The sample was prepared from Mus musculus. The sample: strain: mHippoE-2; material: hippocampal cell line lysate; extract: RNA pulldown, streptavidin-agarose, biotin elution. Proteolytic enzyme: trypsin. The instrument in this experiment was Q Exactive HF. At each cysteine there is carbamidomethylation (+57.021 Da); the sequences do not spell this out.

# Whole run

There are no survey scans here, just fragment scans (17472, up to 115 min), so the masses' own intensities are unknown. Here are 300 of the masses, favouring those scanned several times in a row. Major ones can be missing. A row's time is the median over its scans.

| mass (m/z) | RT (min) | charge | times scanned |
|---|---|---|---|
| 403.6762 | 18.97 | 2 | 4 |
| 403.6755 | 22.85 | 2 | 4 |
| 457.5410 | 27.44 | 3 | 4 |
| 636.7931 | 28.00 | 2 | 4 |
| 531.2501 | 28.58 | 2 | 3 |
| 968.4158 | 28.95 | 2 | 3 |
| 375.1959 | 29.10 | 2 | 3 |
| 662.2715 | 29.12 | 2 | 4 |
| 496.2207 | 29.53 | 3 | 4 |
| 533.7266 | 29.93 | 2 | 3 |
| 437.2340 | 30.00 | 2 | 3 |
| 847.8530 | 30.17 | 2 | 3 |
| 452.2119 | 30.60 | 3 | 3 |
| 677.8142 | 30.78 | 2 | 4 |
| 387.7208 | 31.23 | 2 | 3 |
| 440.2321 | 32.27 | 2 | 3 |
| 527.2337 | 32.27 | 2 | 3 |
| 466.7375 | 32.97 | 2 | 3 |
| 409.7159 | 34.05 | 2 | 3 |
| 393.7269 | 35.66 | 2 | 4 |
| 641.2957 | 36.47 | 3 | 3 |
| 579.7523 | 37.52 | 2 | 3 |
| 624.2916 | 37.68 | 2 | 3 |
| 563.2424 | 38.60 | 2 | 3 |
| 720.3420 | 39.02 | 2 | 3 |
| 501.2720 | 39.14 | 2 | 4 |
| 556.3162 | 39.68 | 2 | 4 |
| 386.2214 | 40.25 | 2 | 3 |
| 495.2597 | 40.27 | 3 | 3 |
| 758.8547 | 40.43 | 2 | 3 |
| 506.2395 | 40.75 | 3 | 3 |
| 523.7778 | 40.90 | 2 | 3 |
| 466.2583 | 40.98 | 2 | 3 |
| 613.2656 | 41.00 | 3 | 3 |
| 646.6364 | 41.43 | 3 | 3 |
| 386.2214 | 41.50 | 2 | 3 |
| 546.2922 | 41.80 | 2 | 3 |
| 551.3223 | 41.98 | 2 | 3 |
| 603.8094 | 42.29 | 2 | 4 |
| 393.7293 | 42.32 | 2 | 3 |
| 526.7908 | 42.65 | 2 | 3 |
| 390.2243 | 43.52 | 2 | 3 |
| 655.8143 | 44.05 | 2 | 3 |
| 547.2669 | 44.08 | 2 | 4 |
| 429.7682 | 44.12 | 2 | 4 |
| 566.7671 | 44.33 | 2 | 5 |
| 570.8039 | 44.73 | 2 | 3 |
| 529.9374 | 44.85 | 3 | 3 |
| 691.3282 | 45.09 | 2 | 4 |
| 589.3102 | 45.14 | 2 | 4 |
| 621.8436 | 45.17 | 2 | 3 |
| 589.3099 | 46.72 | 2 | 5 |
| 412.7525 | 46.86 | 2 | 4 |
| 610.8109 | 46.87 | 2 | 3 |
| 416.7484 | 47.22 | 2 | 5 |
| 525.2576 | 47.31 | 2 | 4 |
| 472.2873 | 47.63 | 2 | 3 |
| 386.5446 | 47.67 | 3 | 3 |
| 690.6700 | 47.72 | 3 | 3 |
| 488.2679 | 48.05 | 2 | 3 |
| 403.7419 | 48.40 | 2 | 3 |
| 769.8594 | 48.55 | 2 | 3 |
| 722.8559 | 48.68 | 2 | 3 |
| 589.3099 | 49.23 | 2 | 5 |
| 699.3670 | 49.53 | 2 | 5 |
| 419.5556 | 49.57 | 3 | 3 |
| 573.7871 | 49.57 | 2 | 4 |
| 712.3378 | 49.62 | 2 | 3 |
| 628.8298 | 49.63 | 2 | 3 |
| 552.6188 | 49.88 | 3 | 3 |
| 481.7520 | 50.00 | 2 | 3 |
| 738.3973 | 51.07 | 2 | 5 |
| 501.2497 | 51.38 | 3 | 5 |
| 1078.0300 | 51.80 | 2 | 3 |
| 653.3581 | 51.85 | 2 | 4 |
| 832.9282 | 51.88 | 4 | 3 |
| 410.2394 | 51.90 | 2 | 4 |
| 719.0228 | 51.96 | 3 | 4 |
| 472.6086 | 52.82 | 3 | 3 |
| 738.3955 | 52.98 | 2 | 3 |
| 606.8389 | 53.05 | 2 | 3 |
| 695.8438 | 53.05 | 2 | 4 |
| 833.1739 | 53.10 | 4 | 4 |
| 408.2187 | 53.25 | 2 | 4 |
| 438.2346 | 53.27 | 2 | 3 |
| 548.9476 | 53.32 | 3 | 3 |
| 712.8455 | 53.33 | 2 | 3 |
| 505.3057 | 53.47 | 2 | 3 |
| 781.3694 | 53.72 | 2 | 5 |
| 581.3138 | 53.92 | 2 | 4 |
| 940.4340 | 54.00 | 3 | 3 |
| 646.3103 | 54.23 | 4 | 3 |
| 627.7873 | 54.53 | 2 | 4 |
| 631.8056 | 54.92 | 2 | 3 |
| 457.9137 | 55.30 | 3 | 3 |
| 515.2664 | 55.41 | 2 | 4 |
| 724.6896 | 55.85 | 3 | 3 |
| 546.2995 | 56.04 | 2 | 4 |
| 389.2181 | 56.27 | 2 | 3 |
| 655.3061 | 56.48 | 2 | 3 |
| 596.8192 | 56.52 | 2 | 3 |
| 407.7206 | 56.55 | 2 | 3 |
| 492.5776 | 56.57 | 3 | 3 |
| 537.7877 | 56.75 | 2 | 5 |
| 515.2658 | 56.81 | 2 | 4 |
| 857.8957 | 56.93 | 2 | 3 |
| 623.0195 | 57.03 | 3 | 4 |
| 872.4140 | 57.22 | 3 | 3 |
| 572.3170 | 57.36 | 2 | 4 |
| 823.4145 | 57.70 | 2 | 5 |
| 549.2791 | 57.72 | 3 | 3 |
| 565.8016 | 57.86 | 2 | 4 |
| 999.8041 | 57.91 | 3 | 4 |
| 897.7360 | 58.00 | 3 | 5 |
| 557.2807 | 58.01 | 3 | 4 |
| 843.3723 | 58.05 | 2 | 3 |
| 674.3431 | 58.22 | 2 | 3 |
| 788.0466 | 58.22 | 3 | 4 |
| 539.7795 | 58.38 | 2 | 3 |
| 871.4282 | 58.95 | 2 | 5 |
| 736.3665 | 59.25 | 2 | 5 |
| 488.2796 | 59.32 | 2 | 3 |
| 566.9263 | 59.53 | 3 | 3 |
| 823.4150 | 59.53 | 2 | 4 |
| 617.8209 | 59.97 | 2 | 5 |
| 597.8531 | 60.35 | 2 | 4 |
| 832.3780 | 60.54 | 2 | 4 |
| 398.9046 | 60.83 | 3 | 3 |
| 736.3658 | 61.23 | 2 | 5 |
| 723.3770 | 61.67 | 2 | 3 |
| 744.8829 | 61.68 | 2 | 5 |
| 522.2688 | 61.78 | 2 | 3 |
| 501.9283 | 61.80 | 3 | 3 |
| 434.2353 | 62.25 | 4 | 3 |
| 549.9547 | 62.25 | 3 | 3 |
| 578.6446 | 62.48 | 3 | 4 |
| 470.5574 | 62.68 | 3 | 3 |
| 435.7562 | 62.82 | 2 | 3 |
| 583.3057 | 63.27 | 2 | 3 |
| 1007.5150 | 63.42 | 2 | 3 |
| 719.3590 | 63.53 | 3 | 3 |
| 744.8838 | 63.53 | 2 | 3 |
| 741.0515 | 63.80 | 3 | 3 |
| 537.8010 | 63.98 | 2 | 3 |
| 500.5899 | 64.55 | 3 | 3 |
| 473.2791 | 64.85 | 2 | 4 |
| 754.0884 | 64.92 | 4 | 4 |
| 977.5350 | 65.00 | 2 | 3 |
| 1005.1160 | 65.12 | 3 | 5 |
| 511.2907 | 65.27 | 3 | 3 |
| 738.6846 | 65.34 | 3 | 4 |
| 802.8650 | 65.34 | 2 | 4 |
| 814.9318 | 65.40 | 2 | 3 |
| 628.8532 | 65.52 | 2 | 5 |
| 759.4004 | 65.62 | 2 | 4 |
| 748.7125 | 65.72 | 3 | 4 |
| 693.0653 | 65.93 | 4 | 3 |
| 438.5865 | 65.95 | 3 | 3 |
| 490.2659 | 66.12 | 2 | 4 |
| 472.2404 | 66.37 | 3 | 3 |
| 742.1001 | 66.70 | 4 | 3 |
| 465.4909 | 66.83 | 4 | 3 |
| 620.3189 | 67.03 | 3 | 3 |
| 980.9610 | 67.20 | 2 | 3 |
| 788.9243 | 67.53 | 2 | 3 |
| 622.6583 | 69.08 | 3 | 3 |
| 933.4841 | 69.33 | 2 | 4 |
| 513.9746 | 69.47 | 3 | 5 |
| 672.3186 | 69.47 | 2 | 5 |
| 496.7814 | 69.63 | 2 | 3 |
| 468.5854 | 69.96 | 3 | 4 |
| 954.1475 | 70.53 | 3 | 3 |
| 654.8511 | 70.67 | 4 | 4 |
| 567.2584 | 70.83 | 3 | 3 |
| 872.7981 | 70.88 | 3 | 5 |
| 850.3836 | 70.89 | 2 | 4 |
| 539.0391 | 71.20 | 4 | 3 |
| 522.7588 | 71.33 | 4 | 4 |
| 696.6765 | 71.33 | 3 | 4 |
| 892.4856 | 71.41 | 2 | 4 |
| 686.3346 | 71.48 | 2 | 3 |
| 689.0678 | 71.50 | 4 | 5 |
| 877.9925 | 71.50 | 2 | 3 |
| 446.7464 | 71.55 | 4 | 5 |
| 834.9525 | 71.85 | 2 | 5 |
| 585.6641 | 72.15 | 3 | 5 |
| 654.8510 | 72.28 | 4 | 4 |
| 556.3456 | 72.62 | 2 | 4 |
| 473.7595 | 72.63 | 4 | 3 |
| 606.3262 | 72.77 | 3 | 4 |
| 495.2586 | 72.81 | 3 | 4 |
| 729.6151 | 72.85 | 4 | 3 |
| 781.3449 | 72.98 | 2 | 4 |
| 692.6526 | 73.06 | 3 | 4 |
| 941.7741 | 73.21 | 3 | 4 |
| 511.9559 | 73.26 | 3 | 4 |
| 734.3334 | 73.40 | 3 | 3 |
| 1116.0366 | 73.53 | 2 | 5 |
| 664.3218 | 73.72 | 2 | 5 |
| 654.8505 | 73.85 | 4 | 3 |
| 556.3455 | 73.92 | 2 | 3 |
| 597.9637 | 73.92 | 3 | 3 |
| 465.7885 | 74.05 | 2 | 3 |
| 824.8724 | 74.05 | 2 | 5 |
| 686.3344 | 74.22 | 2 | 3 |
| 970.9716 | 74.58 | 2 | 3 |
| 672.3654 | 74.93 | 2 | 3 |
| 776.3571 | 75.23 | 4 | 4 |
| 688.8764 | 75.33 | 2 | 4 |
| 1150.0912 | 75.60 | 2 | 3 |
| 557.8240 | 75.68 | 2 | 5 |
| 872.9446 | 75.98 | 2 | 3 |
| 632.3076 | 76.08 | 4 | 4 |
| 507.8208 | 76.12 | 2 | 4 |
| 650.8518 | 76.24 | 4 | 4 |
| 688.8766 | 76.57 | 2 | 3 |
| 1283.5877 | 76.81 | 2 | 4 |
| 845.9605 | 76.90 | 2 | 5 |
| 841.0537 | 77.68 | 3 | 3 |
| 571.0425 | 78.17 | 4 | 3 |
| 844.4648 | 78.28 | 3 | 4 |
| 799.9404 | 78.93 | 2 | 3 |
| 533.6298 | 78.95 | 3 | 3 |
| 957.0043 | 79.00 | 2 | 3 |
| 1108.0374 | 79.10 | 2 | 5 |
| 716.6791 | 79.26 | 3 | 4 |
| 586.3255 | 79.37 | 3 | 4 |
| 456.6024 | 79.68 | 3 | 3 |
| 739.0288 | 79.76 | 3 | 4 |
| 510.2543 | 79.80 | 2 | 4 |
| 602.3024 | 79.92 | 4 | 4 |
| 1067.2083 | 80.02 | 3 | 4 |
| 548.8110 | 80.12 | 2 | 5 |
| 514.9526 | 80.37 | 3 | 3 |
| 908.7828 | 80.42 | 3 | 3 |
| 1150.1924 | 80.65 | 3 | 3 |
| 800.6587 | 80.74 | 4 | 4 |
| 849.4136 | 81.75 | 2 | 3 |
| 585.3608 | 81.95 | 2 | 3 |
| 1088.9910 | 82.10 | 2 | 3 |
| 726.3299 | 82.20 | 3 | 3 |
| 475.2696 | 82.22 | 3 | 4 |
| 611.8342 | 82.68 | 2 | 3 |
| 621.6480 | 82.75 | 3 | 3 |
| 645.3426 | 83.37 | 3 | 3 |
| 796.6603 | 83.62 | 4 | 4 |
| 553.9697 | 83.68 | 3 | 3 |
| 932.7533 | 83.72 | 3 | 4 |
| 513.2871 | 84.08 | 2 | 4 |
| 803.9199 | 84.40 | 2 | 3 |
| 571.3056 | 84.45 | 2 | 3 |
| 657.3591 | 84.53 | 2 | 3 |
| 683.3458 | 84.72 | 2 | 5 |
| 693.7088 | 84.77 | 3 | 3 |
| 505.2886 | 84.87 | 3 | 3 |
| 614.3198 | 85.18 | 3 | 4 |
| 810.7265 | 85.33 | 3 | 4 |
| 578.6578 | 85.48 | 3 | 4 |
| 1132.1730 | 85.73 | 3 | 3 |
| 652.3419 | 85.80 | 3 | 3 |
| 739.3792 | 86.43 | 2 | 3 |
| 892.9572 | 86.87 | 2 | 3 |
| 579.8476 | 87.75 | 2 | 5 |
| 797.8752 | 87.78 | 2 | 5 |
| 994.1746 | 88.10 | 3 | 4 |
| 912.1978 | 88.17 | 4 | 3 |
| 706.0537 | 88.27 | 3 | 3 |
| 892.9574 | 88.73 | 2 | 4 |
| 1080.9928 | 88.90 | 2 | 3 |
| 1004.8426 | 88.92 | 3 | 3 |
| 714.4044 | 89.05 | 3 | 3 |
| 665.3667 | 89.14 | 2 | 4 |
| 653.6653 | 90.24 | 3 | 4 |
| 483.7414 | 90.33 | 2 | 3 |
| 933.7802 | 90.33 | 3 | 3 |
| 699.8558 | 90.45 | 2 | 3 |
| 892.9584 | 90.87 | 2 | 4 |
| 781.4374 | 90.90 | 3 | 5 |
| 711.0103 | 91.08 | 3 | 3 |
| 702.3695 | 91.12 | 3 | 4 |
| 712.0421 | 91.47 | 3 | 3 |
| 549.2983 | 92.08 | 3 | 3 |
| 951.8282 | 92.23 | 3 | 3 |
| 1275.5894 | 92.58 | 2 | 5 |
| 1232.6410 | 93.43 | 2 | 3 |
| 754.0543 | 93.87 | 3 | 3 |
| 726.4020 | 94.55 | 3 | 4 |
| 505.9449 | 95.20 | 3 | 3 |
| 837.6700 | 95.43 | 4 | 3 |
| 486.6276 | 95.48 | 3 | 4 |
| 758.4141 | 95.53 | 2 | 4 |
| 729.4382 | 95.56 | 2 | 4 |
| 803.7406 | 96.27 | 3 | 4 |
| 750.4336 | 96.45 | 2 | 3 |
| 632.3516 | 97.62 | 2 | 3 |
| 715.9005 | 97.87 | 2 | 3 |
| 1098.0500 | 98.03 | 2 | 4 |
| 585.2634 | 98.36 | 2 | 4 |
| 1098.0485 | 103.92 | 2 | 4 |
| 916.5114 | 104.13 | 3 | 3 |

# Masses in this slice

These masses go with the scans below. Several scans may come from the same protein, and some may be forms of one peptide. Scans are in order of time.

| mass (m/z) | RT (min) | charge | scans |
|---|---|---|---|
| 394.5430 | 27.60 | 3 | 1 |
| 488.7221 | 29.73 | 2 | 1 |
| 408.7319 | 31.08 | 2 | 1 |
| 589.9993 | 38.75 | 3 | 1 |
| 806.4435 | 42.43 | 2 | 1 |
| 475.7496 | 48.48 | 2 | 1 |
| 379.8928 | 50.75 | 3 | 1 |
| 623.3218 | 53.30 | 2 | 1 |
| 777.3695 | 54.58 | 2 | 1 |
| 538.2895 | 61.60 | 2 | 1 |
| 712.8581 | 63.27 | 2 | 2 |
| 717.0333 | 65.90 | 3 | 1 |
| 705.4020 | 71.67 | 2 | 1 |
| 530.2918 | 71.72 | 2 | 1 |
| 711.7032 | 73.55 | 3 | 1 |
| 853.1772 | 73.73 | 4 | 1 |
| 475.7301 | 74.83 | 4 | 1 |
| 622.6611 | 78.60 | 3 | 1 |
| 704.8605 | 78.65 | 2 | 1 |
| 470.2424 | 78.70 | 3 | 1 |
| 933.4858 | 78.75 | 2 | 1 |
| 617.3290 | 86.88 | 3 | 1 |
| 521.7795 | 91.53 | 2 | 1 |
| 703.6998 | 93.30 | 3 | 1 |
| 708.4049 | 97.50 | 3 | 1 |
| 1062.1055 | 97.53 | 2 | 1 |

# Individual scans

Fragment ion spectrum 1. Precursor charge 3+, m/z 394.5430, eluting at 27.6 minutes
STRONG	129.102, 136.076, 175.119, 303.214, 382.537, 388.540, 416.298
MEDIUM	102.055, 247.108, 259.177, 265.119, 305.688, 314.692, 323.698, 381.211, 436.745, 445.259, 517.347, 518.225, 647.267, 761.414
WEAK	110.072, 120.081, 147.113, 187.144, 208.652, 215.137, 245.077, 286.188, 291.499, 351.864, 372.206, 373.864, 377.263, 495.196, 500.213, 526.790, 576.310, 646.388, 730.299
Match: EYKDETIKR
Confidence in the match: confident, 99%
Source protein: Helicase-like transcription factor (Hltf, Q6PCN7)
What each peak is: 102.055: a1, 136.076: imm(Y), 175.119: y1, 187.144: int. TI-CO, 208.652: y3²⁺, 215.137: int. TI, 245.077: int. DE, 259.177: y4²⁺, 265.119: a2, 286.188: y2-NH3, 303.214: y2, 314.692: y5-H2O²⁺, 323.698: y5²⁺, 372.206: y6-H2O²⁺, 381.211: y6²⁺, 388.540: p-H2O³⁺, 416.298: y3, 436.745: y7-NH3²⁺, 445.259: y7²⁺, 517.347: y4, 518.225: b4-H2O, 526.790: y8²⁺, 646.388: y5, 647.267: b5-H2O, 761.414: y6

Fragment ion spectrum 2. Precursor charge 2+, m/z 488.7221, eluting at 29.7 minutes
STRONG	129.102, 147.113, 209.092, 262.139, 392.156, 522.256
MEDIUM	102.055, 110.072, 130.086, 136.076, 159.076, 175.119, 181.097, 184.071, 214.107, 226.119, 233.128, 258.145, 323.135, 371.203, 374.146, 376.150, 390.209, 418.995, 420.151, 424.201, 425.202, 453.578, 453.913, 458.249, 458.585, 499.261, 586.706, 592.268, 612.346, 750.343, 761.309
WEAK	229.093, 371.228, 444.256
Match: EPNNPYDK
Confidence in the match: confident, 99%
Source protein: Helicase-like transcription factor (Hltf, Q6PCN7)
What each peak is: 102.055: a1, 129.102: y1-H2O, 130.086: y1-NH3, 136.076: imm(Y), 147.113: y1, 209.092: b2-H2O, 262.139: y2, 323.135: b3-H2O, 376.150: int. PYD, 424.201: y7²⁺, 425.202: y3, 522.256: y4, 750.343: y6

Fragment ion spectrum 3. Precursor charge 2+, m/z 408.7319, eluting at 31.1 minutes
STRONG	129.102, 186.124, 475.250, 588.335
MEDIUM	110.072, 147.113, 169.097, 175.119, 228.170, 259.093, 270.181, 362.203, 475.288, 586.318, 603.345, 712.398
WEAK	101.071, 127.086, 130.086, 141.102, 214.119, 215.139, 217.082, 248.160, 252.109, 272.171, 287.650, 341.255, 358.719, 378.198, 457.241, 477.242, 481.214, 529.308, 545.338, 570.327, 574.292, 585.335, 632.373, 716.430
Match: NVQLNTK
Confidence in the match: confident, 99%
Source protein: Helicase-like transcription factor (Hltf, Q6PCN7)
What each peak is: 101.071: imm(Q), 129.102: y1-H2O, 130.086: y1-NH3, 147.113: y1, 186.124: a2, 214.119: b2, 248.160: y2, 362.203: y3, 457.241: int. QLNT, 475.288: y4, 585.335: y5-H2O, 586.318: y5-NH3, 603.345: y5

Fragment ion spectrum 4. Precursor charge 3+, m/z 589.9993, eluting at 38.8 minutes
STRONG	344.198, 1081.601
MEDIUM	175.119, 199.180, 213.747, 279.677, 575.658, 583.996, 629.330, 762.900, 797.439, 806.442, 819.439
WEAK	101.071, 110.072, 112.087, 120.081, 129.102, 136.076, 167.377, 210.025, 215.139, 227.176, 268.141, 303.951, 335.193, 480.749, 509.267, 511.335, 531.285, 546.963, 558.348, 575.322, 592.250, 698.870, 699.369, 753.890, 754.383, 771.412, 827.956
Match: IIQRPVTTGDEGGLRR
Confidence in the match: fairly confident, 90%
Source protein: Helicase-like transcription factor (Hltf, Q6PCN7)
What each peak is: 101.071: imm(Q), 112.087: imm(R-NH3), 175.119: y1, 199.180: a2, 227.176: b2, 279.677: y5²⁺, 335.193: y6-H2O²⁺, 344.198: y6²⁺, 480.749: y9²⁺, 511.335: b4, 558.348: y5, 583.996: p-H2O³⁺, 629.330: y12²⁺, 698.870: y13-NH3²⁺, 699.369: y13-NH3²⁺ M+1, 762.900: y14-NH3²⁺, 771.412: y14²⁺, 797.439: b15²⁺, 819.439: y15-NH3²⁺, 827.956: y15²⁺, 1081.601: b10

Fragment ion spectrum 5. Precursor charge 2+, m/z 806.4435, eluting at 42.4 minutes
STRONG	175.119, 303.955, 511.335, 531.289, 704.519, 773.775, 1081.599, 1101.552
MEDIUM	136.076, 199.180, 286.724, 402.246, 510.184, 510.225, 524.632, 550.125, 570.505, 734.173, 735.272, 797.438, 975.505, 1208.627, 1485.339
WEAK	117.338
Relative to scan 4, the neutral mass is about 156.10 Da lighter. Shared peaks include that scan's b4, b10 and y1. Moved by the same mass: that scan's y5 to 402.246 (y4 here).
Match: IIQRPVTTGDEGGLR
Confidence in the match: fairly confident, 90%
Source protein: Helicase-like transcription factor (Hltf, Q6PCN7)
What each peak is: 175.119: y1, 199.180: a2, 402.246: y4, 511.335: b4, 531.289: y5, 797.438: p-H2O²⁺, 1081.599: b10, 1101.552: y11

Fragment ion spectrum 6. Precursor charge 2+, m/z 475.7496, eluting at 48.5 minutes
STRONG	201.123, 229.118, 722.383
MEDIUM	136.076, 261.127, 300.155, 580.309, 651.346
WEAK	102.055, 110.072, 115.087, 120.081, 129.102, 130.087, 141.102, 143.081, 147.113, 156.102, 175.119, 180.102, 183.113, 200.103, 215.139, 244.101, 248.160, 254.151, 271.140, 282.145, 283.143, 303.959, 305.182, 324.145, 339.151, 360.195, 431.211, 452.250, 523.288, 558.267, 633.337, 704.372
Match: DLAAGAFGTK
Confidence in the match: confident, 99%
Source protein: Helicase-like transcription factor (Hltf, Q6PCN7)
What each peak is: 115.087: int. AA-CO, 120.081: imm(F), 129.102: y1-H2O, 130.087: y1-NH3, 143.081: int. AA, 147.113: y1, 200.103: int. AAG, 201.123: a2, 229.118: b2, 248.160: y2, 271.140: int. AAGA, 282.145: b3-H2O, 300.155: b3, 305.182: y3, 452.250: y4, 523.288: y5, 580.309: y6, 633.337: y7-H2O, 651.346: y7, 704.372: y8-H2O, 722.383: y8

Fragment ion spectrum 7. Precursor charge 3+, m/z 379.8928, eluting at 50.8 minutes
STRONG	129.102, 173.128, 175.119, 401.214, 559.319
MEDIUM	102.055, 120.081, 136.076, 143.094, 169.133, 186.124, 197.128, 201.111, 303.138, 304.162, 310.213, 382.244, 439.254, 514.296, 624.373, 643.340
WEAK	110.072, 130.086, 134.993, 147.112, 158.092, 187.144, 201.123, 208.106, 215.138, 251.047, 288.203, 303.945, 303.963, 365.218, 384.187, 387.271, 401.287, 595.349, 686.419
Match: GKPVLELPER
Confidence in the match: confident, 99%
Source protein: Helicase-like transcription factor (Hltf, Q6PCN7)
What each peak is: 102.055: imm(E), 158.092: y1-NH3, 169.133: int. PV-CO, 175.119: y1, 186.124: b2, 197.128: int. PV, 201.111: y3²⁺, 304.162: y2, 310.213: int. PVL, 365.218: b4-NH3, 382.244: b4, 384.187: y3-NH3, 401.214: y3, 439.254: int. PVLE, 514.296: y4, 624.373: b6, 643.340: y5

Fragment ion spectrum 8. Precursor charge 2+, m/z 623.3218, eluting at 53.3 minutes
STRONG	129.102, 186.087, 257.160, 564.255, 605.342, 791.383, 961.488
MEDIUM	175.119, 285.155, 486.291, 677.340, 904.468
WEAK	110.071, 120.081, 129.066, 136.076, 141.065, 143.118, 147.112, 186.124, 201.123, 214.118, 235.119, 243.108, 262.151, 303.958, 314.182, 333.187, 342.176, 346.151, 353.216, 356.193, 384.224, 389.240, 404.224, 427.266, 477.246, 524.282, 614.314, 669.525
Match: AGGVGLNLCAASR
Confidence in the match: confident, 99%
Source protein: Helicase-like transcription factor (Hltf, Q6PCN7)
What each peak is: 129.066: b2, 175.119: y1, 186.087: b3, 214.118: int. GGV, 257.160: a4, 262.151: y2, 285.155: b4, 314.182: a5, 333.187: y3, 342.176: b5, 384.224: int. VGLN, 404.224: y4, 564.255: y5, 614.314: p-H2O²⁺, 677.340: y6, 791.383: y7, 904.468: y8, 961.488: y9

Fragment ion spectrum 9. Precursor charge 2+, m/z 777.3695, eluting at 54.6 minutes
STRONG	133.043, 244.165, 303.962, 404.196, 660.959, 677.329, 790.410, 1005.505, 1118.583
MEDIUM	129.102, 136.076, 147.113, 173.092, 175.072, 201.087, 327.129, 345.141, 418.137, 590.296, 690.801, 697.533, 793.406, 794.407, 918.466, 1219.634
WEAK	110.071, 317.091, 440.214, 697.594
Match: SSCTLSQLSSVCPK
Confidence in the match: confident, 99%
Source protein: Helicase-like transcription factor (Hltf, Q6PCN7)
What each peak is: 129.102: y1-H2O, 133.043: imm(C(cam)), 147.113: y1, 175.072: b2, 244.165: y2, 317.091: b3-H2O, 404.196: y3, 418.137: b4-H2O, 590.296: y5, 677.329: y6, 790.410: y7, 918.466: y8, 1005.505: y9, 1118.583: y10, 1219.634: y11

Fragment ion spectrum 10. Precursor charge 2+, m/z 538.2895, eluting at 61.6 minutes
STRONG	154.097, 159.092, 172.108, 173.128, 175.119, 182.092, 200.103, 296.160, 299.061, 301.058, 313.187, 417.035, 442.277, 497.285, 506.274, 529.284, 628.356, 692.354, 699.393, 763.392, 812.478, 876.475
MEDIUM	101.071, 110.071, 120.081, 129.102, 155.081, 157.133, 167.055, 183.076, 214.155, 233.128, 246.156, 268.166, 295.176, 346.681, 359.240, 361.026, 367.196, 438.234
Match: QALAWM[+15.9949]IAR
Confidence in the match: confident, 99%
Source protein: Helicase-like transcription factor (Hltf, Q6PCN7)
What each peak is: 101.071: a1, 159.092: imm(W), 172.108: a2, 175.119: y1, 182.092: b2-H2O, 183.076: b2-NH3, 200.103: b2, 246.156: y2, 295.176: b3-H2O, 296.160: b3-NH3, 313.187: b3, 346.681: y5²⁺, 359.240: y3, 367.196: b4-NH3, 442.277: y4-CH4SO, 506.274: y4, 529.284: p-H2O²⁺, 628.356: y5-CH4SO, 692.354: y5, 699.393: y6-CH4SO, 763.392: y6, 812.478: y7-CH4SO, 876.475: y7

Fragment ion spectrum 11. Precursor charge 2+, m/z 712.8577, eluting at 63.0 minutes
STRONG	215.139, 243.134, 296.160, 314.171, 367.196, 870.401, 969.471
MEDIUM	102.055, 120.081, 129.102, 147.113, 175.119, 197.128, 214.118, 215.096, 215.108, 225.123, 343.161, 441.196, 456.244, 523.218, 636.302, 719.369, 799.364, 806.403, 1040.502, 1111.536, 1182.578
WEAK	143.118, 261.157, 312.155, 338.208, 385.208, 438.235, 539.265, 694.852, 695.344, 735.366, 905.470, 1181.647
Match: EIAAAVAYIM[+15.9949]DNK
Confidence in the match: confident, 99%
Source protein: Helicase-like transcription factor (Hltf, Q6PCN7)
What each peak is: 102.055: a1, 129.102: y1-H2O, 147.113: y1, 214.118: int. AAA, 215.139: a2, 225.123: b2-H2O, 243.134: b2, 261.157: y2, 296.160: b3-H2O, 314.171: b3, 367.196: b4-H2O, 385.208: b4, 438.235: b5-H2O, 456.244: b5, 523.218: y4, 636.302: y5, 735.366: y6-CH4SO, 799.364: y6, 806.403: y7-CH4SO, 870.401: y7, 905.470: y8-CH4SO, 969.471: y8, 1040.502: y9, 1111.536: y10, 1182.578: y11

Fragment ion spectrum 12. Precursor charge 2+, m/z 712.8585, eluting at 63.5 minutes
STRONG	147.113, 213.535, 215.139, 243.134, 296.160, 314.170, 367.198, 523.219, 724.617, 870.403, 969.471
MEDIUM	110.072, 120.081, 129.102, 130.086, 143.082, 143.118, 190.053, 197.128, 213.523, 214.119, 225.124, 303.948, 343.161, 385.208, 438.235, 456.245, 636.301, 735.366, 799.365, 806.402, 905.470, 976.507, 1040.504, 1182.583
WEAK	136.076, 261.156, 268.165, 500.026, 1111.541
The same precursor as scan 11 and at about the same time. The peaks in common include scan 11's y4, y5, y6, y7, y8, y9, y10 and y11.
Match: EIAAAVAYIM[+15.9949]DNK
Confidence in the match: confident, 99%
Source protein: Helicase-like transcription factor (Hltf, Q6PCN7)
What each peak is: 129.102: y1-H2O, 130.086: y1-NH3, 136.076: imm(Y), 143.082: int. AA, 147.113: y1, 214.119: int. AAA, 215.139: a2, 225.124: b2-H2O, 243.134: b2, 261.156: y2, 296.160: b3-H2O, 314.170: b3, 367.198: b4-H2O, 385.208: b4, 438.235: b5-H2O, 456.245: b5, 523.219: y4, 636.301: y5, 735.366: y6-CH4SO, 799.365: y6, 806.402: y7-CH4SO, 870.403: y7, 905.470: y8-CH4SO, 969.471: y8, 976.507: y9-CH4SO, 1040.504: y9, 1111.541: y10, 1182.583: y11

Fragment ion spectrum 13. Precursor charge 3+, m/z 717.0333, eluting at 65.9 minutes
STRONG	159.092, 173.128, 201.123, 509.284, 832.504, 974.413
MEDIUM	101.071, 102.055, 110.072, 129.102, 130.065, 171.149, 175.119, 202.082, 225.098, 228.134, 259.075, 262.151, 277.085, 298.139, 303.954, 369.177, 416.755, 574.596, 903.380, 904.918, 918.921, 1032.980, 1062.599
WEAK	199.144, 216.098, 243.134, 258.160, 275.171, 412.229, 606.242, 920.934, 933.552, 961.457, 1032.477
Match: TVEM[+15.9949]EPAEAIETPLLPHQK
Confidence in the match: confident, 99%
Source protein: Helicase-like transcription factor (Hltf, Q6PCN7)
What each peak is: 101.071: imm(Q), 102.055: imm(E), 110.072: imm(H), 129.102: y1-H2O, 173.128: a2, 201.123: b2, 243.134: int. IE, 259.075: int. EM[+15.9949]-H2O, 275.171: y2, 277.085: int. EM[+15.9949], 298.139: int. EPA, 369.177: int. PAEA, 412.229: y3, 416.755: y7²⁺, 509.284: y4, 606.242: b5, 832.504: y7, 903.380: b8, 933.552: y8, 974.413: b9, 1062.599: y9

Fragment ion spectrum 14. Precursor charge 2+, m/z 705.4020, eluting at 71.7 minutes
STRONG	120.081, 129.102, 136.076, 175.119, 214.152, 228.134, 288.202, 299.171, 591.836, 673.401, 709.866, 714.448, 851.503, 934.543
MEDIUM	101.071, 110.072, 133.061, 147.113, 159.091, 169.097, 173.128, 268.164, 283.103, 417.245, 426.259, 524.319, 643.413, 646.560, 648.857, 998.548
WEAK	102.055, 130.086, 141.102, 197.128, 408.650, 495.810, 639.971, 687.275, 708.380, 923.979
Match: INALM[+15.9949]HALIELR
Confidence in the match: confident, 99%
Source protein: Helicase-like transcription factor (Hltf, Q6PCN7)
What each peak is: 102.055: imm(E), 110.072: imm(H), 175.119: y1, 228.134: b2, 288.202: y2, 299.171: b3, 417.245: y3, 426.259: y7²⁺, 591.836: y10²⁺, 643.413: y5, 648.857: y11²⁺, 673.401: p-CH4SO²⁺, 714.448: y6, 851.503: y7, 934.543: y8-CH4SO, 998.548: y8

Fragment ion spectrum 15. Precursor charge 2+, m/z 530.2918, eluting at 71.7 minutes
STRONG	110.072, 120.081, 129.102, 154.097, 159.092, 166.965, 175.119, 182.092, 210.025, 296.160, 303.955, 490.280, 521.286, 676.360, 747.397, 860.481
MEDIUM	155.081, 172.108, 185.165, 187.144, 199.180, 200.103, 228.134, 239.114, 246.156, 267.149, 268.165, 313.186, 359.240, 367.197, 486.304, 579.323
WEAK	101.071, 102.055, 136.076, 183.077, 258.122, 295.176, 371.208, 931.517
Against scan 10, the neutral mass is about 16.00 Da lighter. Recurring here: that scan's b2, b3, y1, y2 and y3. Shifted by that mass: that scan's y4 to 490.280, y5 to 676.360, y6 to 747.397, y7 to 860.481.
Match: QALAWMIAR
Confidence in the match: confident, 99%
Source protein: Helicase-like transcription factor (Hltf, Q6PCN7)
What each peak is: 101.071: a1, 159.092: imm(W), 172.108: a2, 175.119: y1, 182.092: b2-H2O, 183.077: b2-NH3, 200.103: b2, 246.156: y2, 258.122: int. AW, 295.176: b3-H2O, 296.160: b3-NH3, 313.186: b3, 359.240: y3, 367.197: b4-NH3, 371.208: int. LAW, 490.280: y4, 521.286: p-H2O²⁺, 676.360: y5, 747.397: y6, 860.481: y7, 931.517: y8

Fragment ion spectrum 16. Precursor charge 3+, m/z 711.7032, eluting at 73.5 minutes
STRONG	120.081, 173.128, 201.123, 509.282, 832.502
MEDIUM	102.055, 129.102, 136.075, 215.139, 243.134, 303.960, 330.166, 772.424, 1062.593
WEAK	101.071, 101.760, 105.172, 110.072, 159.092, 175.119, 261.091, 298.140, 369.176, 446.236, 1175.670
Relative to scan 13, the neutral mass is about 15.99 Da lighter. Recurring here: that scan's b2, y4, y7 and y9.
Match: TVEMEPAEAIETPLLPHQK
Confidence in the match: fairly confident, 90%
Source protein: Helicase-like transcription factor (Hltf, Q6PCN7)
What each peak is: 101.071: imm(Q), 102.055: imm(E), 110.072: imm(H), 129.102: y1-H2O, 173.128: a2, 201.123: b2, 215.139: int. IE-CO, 243.134: int. IE, 261.091: int. EM, 298.140: int. EPA, 330.166: b3, 369.176: int. PAEA, 509.282: y4, 772.424: y14²⁺, 832.502: y7, 1062.593: y9, 1175.670: y10

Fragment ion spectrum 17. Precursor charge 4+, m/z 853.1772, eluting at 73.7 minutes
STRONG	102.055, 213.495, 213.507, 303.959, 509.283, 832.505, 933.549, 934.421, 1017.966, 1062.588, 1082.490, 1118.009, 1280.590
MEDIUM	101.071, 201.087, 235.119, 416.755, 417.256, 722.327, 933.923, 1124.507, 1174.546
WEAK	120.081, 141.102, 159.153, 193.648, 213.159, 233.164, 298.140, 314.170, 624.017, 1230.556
Against scan 13, the neutral mass is about 1260.60 Da heavier. The peaks in common include that scan's y4, y7, y7²⁺, y8 and y9.
Match: LFEDLKEDDRTVEM[+15.9949]EPAEAIETPLLPHQK
Confidence in the match: fairly confident, 90%
Source protein: Helicase-like transcription factor (Hltf, Q6PCN7)
What each peak is: 101.071: imm(Q), 102.055: imm(E), 120.081: imm(F), 201.087: int. AE, 233.164: a2, 235.119: int. PH, 298.140: int. EPA, 314.170: int. EAI, 416.755: y7²⁺, 509.283: y4, 832.505: y7, 933.549: y8, 933.923: b15²⁺, 934.421: b15²⁺ M+1, 1017.966: b17²⁺, 1062.588: y9, 1082.490: b18²⁺, 1118.009: b19²⁺, 1174.546: b20²⁺, 1230.556: b21-NH3²⁺, 1280.590: b22-H2O²⁺

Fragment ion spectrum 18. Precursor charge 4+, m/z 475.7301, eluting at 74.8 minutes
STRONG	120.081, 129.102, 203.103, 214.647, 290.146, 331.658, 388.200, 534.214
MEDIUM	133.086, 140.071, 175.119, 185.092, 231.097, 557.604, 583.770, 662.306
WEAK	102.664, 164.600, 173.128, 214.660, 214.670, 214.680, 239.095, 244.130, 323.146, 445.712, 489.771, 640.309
Match: TEFDKLFEDLKEDDR
Confidence in the match: confident, 99%
Source protein: Helicase-like transcription factor (Hltf, Q6PCN7)
What each peak is: 120.081: imm(F), 175.119: y1, 203.103: a2, 231.097: b2, 244.130: int. DK, 290.146: y2, 323.146: y5-NH3²⁺, 331.658: y5²⁺, 388.200: y6²⁺, 445.712: y7²⁺, 534.214: y4, 583.770: y9²⁺, 640.309: y10²⁺, 662.306: y5

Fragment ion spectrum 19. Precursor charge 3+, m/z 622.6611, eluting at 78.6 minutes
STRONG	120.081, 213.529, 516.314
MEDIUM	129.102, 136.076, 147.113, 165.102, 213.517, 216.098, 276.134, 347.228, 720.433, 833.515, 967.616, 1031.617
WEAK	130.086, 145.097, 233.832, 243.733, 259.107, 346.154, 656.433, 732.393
Match: FQNTEAGSPTIM[+15.9949]LLSLK
Confidence in the match: fairly confident, 90%
Source protein: Helicase-like transcription factor (Hltf, Q6PCN7)
What each peak is: 120.081: imm(F), 129.102: y1-H2O, 130.086: y1-NH3, 147.113: y1, 216.098: int. NT, 259.107: b2-NH3, 276.134: b2, 347.228: y3, 516.314: y9²⁺, 656.433: y6-CH4SO, 720.433: y6, 833.515: y7, 967.616: y9-CH4SO, 1031.617: y9

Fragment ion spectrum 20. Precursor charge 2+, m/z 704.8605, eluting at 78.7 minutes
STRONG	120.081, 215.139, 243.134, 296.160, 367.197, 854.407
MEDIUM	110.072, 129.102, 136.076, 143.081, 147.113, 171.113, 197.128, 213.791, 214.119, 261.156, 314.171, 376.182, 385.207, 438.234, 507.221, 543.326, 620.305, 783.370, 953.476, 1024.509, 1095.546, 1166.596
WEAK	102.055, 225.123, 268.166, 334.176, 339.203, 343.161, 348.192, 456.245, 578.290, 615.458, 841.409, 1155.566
Against scan 11, this peptide measures about 15.99 Da lighter. Recurring here: that scan's b2, b3, b4, b5, y1 and y2. Shifted by that mass: that scan's y4 to 507.221, y5 to 620.305, y6 to 783.370, y7 to 854.407, y8 to 953.476.
Match: EIAAAVAYIMDNK
Confidence in the match: confident, 99%
Source protein: Helicase-like transcription factor (Hltf, Q6PCN7)
What each peak is: 102.055: a1, 129.102: y1-H2O, 136.076: imm(Y), 143.081: int. AA, 147.113: y1, 171.113: int. AV, 214.119: int. AAA, 215.139: a2, 225.123: b2-H2O, 243.134: b2, 261.156: y2, 296.160: b3-H2O, 314.171: b3, 334.176: int. VAY, 348.192: int. AYI, 367.197: b4-H2O, 376.182: y3, 385.207: b4, 438.234: b5-H2O, 456.245: b5, 507.221: y4, 620.305: y5, 783.370: y6, 854.407: y7, 953.476: y8, 1024.509: y9, 1095.546: y10, 1166.596: y11

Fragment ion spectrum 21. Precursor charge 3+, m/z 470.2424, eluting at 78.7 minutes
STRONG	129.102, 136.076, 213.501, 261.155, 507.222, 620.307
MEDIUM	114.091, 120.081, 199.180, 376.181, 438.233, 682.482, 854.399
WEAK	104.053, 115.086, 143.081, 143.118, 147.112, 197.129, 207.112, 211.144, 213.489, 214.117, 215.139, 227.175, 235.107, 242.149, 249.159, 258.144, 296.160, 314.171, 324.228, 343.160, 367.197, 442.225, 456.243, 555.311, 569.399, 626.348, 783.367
Same neutral mass as scan 20, in a different charge state and at about the same time. The peaks in common include that scan's b5, y1, y2, y3, y4, y5, y6 and y7.
Match: EIAAAVAYIMDNK
Confidence in the match: confident, 99%
Source protein: Helicase-like transcription factor (Hltf, Q6PCN7)
What each peak is: 104.053: imm(M), 115.086: int. AA-CO, 129.102: y1-H2O, 136.076: imm(Y), 143.081: int. AA, 147.112: y1, 207.112: int. AY-CO, 214.117: int. AAA, 215.139: a2, 235.107: int. AY, 242.149: int. AAV, 261.155: y2, 296.160: b3-H2O, 314.171: b3, 367.197: b4-H2O, 376.181: y3, 438.233: b5-H2O, 456.243: b5, 507.222: y4, 555.311: b6, 620.307: y5, 626.348: b7, 783.367: y6, 854.399: y7

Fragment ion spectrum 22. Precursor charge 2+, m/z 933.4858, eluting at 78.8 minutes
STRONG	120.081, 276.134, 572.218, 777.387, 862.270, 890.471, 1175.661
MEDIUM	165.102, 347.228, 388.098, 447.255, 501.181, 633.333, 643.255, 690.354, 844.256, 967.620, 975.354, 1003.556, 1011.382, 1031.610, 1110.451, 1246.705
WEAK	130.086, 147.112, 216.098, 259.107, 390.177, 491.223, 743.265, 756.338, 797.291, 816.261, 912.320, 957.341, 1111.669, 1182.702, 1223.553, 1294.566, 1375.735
The same neutral mass as scan 19, at another charge and at about the same time. Shared peaks include that scan's b2, y1, y3 and y9.
Match: FQNTEAGSPTIM[+15.9949]LLSLK
Confidence in the match: confident, 99%
Source protein: Helicase-like transcription factor (Hltf, Q6PCN7)
What each peak is: 120.081: imm(F), 130.086: y1-NH3, 147.112: y1, 216.098: int. AGS, 259.107: b2-NH3, 276.134: b2, 347.228: y3, 390.177: b3, 491.223: b4, 967.620: y9-CH4SO, 1031.610: y9, 1111.669: y11-CH4SO, 1175.661: y11, 1182.702: y12-CH4SO, 1246.705: y12, 1375.735: y13

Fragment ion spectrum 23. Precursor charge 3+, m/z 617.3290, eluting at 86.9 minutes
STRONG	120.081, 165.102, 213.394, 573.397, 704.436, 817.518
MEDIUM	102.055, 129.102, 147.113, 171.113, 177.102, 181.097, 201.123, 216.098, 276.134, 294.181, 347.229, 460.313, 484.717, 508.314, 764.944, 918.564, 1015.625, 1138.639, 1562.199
Relative to scan 22, this peptide measures about 15.99 Da lighter. Shared peaks include that scan's b2, y1 and y3. Shifted by that mass: scan 22's y9 to 1015.625.
Match: FQNTEAGSPTIMLLSLK
Confidence in the match: confident, 99%
Source protein: Helicase-like transcription factor (Hltf, Q6PCN7)
What each peak is: 102.055: imm(E), 120.081: imm(F), 129.102: y1-H2O, 147.113: y1, 201.123: int. LS, 216.098: int. NT, 276.134: b2, 347.229: y3, 460.313: y4, 508.314: y9²⁺, 573.397: y5, 704.436: y6, 817.518: y7, 918.564: y8, 1015.625: y9

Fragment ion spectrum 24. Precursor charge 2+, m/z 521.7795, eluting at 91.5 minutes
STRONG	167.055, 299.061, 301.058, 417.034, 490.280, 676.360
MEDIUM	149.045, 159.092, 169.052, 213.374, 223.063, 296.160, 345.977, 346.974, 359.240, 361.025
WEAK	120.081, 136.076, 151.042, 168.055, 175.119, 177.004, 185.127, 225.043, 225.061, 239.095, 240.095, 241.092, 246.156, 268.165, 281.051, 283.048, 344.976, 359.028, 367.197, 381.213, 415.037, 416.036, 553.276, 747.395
Relative to scan 15, this peptide measures about 17.02 Da lighter. Recurring here: scan 15's y1, y2, y3, y4, y5 and y6. Shifted by that mass: scan 15's b3 to 296.160.
Match: [-17.0265]-QALAWMIAR
Confidence in the match: confident, 99%
Source protein: Helicase-like transcription factor (Hltf, Q6PCN7)
What each peak is: 159.092: imm(W), 175.119: y1, 246.156: y2, 268.165: a3, 296.160: b3, 359.240: y3, 367.197: b4, 490.280: y4, 553.276: b5, 676.360: y5, 747.395: y6

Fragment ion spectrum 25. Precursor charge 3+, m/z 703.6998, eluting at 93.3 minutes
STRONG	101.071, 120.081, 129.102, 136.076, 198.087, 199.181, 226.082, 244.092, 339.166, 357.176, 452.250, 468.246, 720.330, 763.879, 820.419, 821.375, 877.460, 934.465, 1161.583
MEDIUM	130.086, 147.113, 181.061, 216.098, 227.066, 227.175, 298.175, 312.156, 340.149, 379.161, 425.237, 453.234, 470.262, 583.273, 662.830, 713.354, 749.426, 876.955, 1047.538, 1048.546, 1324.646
Match: QDIILTTYNILTHDYGTK
Confidence in the match: confident, 99%
Source protein: Helicase-like transcription factor (Hltf, Q6PCN7)
What each peak is: 101.071: a1, 129.102: y1-H2O, 130.086: y1-NH3, 136.076: imm(Y), 147.113: y1, 199.181: int. II-CO, 216.098: a2, 226.082: b2-H2O, 227.066: b2-NH3, 227.175: int. II, 244.092: b2, 339.166: b3-H2O, 340.149: b3-NH3, 357.176: b3, 379.161: int. TYN, 452.250: b4-H2O, 453.234: b4-NH3, 468.246: y4, 470.262: b4, 583.273: y5, 662.830: y11²⁺, 713.354: y12²⁺, 720.330: y6, 763.879: y13²⁺, 820.419: y14²⁺, 821.375: y7, 876.955: y15²⁺, 934.465: y8, 1047.538: y9, 1048.546: y9 M+1, 1161.583: y10, 1324.646: y11

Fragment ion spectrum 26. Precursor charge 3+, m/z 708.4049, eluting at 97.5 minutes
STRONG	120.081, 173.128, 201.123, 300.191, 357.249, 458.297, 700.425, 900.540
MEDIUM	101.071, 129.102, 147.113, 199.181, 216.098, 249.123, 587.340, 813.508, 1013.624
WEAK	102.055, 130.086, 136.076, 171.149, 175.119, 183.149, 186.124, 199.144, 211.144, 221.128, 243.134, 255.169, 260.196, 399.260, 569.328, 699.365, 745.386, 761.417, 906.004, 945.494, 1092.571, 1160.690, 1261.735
Match: SLVVSQFTTFLSLIETPLK
Confidence in the match: confident, 99%
Source protein: Helicase-like transcription factor (Hltf, Q6PCN7)
What each peak is: 101.071: imm(Q), 102.055: imm(E), 120.081: imm(F), 129.102: y1-H2O, 130.086: y1-NH3, 147.113: y1, 171.149: int. VV-CO, 173.128: a2, 183.149: int. PL-CO, 199.144: int. VV, 201.123: b2, 211.144: int. PL, 216.098: int. SQ, 221.128: int. FT-CO, 243.134: int. IE, 249.123: int. FT, 260.196: y2, 300.191: b3, 357.249: y3, 399.260: b4, 458.297: y4, 569.328: y5-H2O, 587.340: y5, 700.425: y6, 761.417: b7, 813.508: y7, 900.540: y8, 1013.624: y9, 1092.571: b10-H2O, 1160.690: y10, 1261.735: y11

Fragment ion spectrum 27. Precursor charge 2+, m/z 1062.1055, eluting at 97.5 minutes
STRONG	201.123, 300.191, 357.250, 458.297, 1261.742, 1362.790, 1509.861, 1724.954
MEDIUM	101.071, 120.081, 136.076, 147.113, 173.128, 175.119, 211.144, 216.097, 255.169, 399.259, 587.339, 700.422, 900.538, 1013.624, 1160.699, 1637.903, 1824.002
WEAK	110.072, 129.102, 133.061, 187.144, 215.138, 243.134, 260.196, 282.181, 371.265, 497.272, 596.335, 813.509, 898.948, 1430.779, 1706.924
The same neutral mass as scan 26, at another charge and at about the same time. Shared peaks include scan 26's y4, y5, y6, y7, y8, y9, y10 and y11.
Match: SLVVSQFTTFLSLIETPLK
Confidence in the match: confident, 99%
Source protein: Helicase-like transcription factor (Hltf, Q6PCN7)
What each peak is: 101.071: imm(Q), 120.081: imm(F), 129.102: y1-H2O, 147.113: y1, 173.128: a2, 201.123: b2, 211.144: int. PL, 215.138: int. IE-CO, 216.097: int. SQ, 243.134: int. IE, 260.196: y2, 282.181: b3-H2O, 300.191: b3, 357.250: y3, 371.265: a4, 399.259: b4, 458.297: y4, 587.339: y5, 596.335: b6-H2O, 700.422: y6, 813.509: y7, 900.538: y8, 1013.624: y9, 1160.699: y10, 1261.742: y11, 1362.790: y12, 1509.861: y13, 1637.903: y14, 1706.924: y15-H2O, 1724.954: y15, 1824.002: y16

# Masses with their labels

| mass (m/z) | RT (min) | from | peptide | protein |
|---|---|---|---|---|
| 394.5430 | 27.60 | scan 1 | EYKDETIKR | Hltf |
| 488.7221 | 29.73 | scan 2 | EPNNPYDK | Hltf |
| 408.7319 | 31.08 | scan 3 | NVQLNTK | Hltf |
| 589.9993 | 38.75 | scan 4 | IIQRPVTTGDEGGLRR | Hltf |
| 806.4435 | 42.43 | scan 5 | IIQRPVTTGDEGGLR | Hltf |
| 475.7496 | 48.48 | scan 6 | DLAAGAFGTK | Hltf |
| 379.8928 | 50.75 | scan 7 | GKPVLELPER | Hltf |
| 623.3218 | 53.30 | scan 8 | AGGVGLNLCAASR | Hltf |
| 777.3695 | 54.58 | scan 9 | SSCTLSQLSSVCPK | Hltf |
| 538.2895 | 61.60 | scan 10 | QALAWM[+15.9949]IAR | Hltf |
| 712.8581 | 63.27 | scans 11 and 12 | EIAAAVAYIM[+15.9949]DNK | Hltf |
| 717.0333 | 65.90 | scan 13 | TVEM[+15.9949]EPAEAIETPLLPHQK | Hltf |
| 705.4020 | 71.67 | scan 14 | INALM[+15.9949]HALIELR | Hltf |
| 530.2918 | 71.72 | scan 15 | QALAWMIAR | Hltf |
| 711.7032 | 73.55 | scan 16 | TVEMEPAEAIETPLLPHQK | Hltf |
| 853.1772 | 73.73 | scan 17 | LFEDLKEDDRTVEM[+15.9949]EPAEAIETPLLPHQK | Hltf |
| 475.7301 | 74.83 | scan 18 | TEFDKLFEDLKEDDR | Hltf |
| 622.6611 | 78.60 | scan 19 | FQNTEAGSPTIM[+15.9949]LLSLK | Hltf |
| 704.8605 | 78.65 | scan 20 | EIAAAVAYIMDNK | Hltf |
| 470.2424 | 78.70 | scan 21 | EIAAAVAYIMDNK | Hltf |
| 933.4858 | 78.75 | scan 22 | FQNTEAGSPTIM[+15.9949]LLSLK | Hltf |
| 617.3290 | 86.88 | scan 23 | FQNTEAGSPTIMLLSLK | Hltf |
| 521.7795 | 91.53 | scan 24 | [-17.0265]-QALAWMIAR | Hltf |
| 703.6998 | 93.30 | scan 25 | QDIILTTYNILTHDYGTK | Hltf |
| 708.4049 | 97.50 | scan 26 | SLVVSQFTTFLSLIETPLK | Hltf |
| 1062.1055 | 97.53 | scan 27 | SLVVSQFTTFLSLIETPLK | Hltf |

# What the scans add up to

- Scans 1, 2, 3, 4, 5, 6, 7, 8, 9, 10, 11, 12, 13, 14, 15, 16, 17, 18, 19, 20, 21, 22, 23, 24, 25, 26 and 27: 18 peptides of Helicase-like transcription factor (Hltf, Q6PCN7). These scans cover residues 88-95, 114-126, 212-254, 331-339, 370-383, 415-421, 518-535, 611-626, 646-655, 829-840, 848-866, 891-920 and 973-982 of its 1003 residues.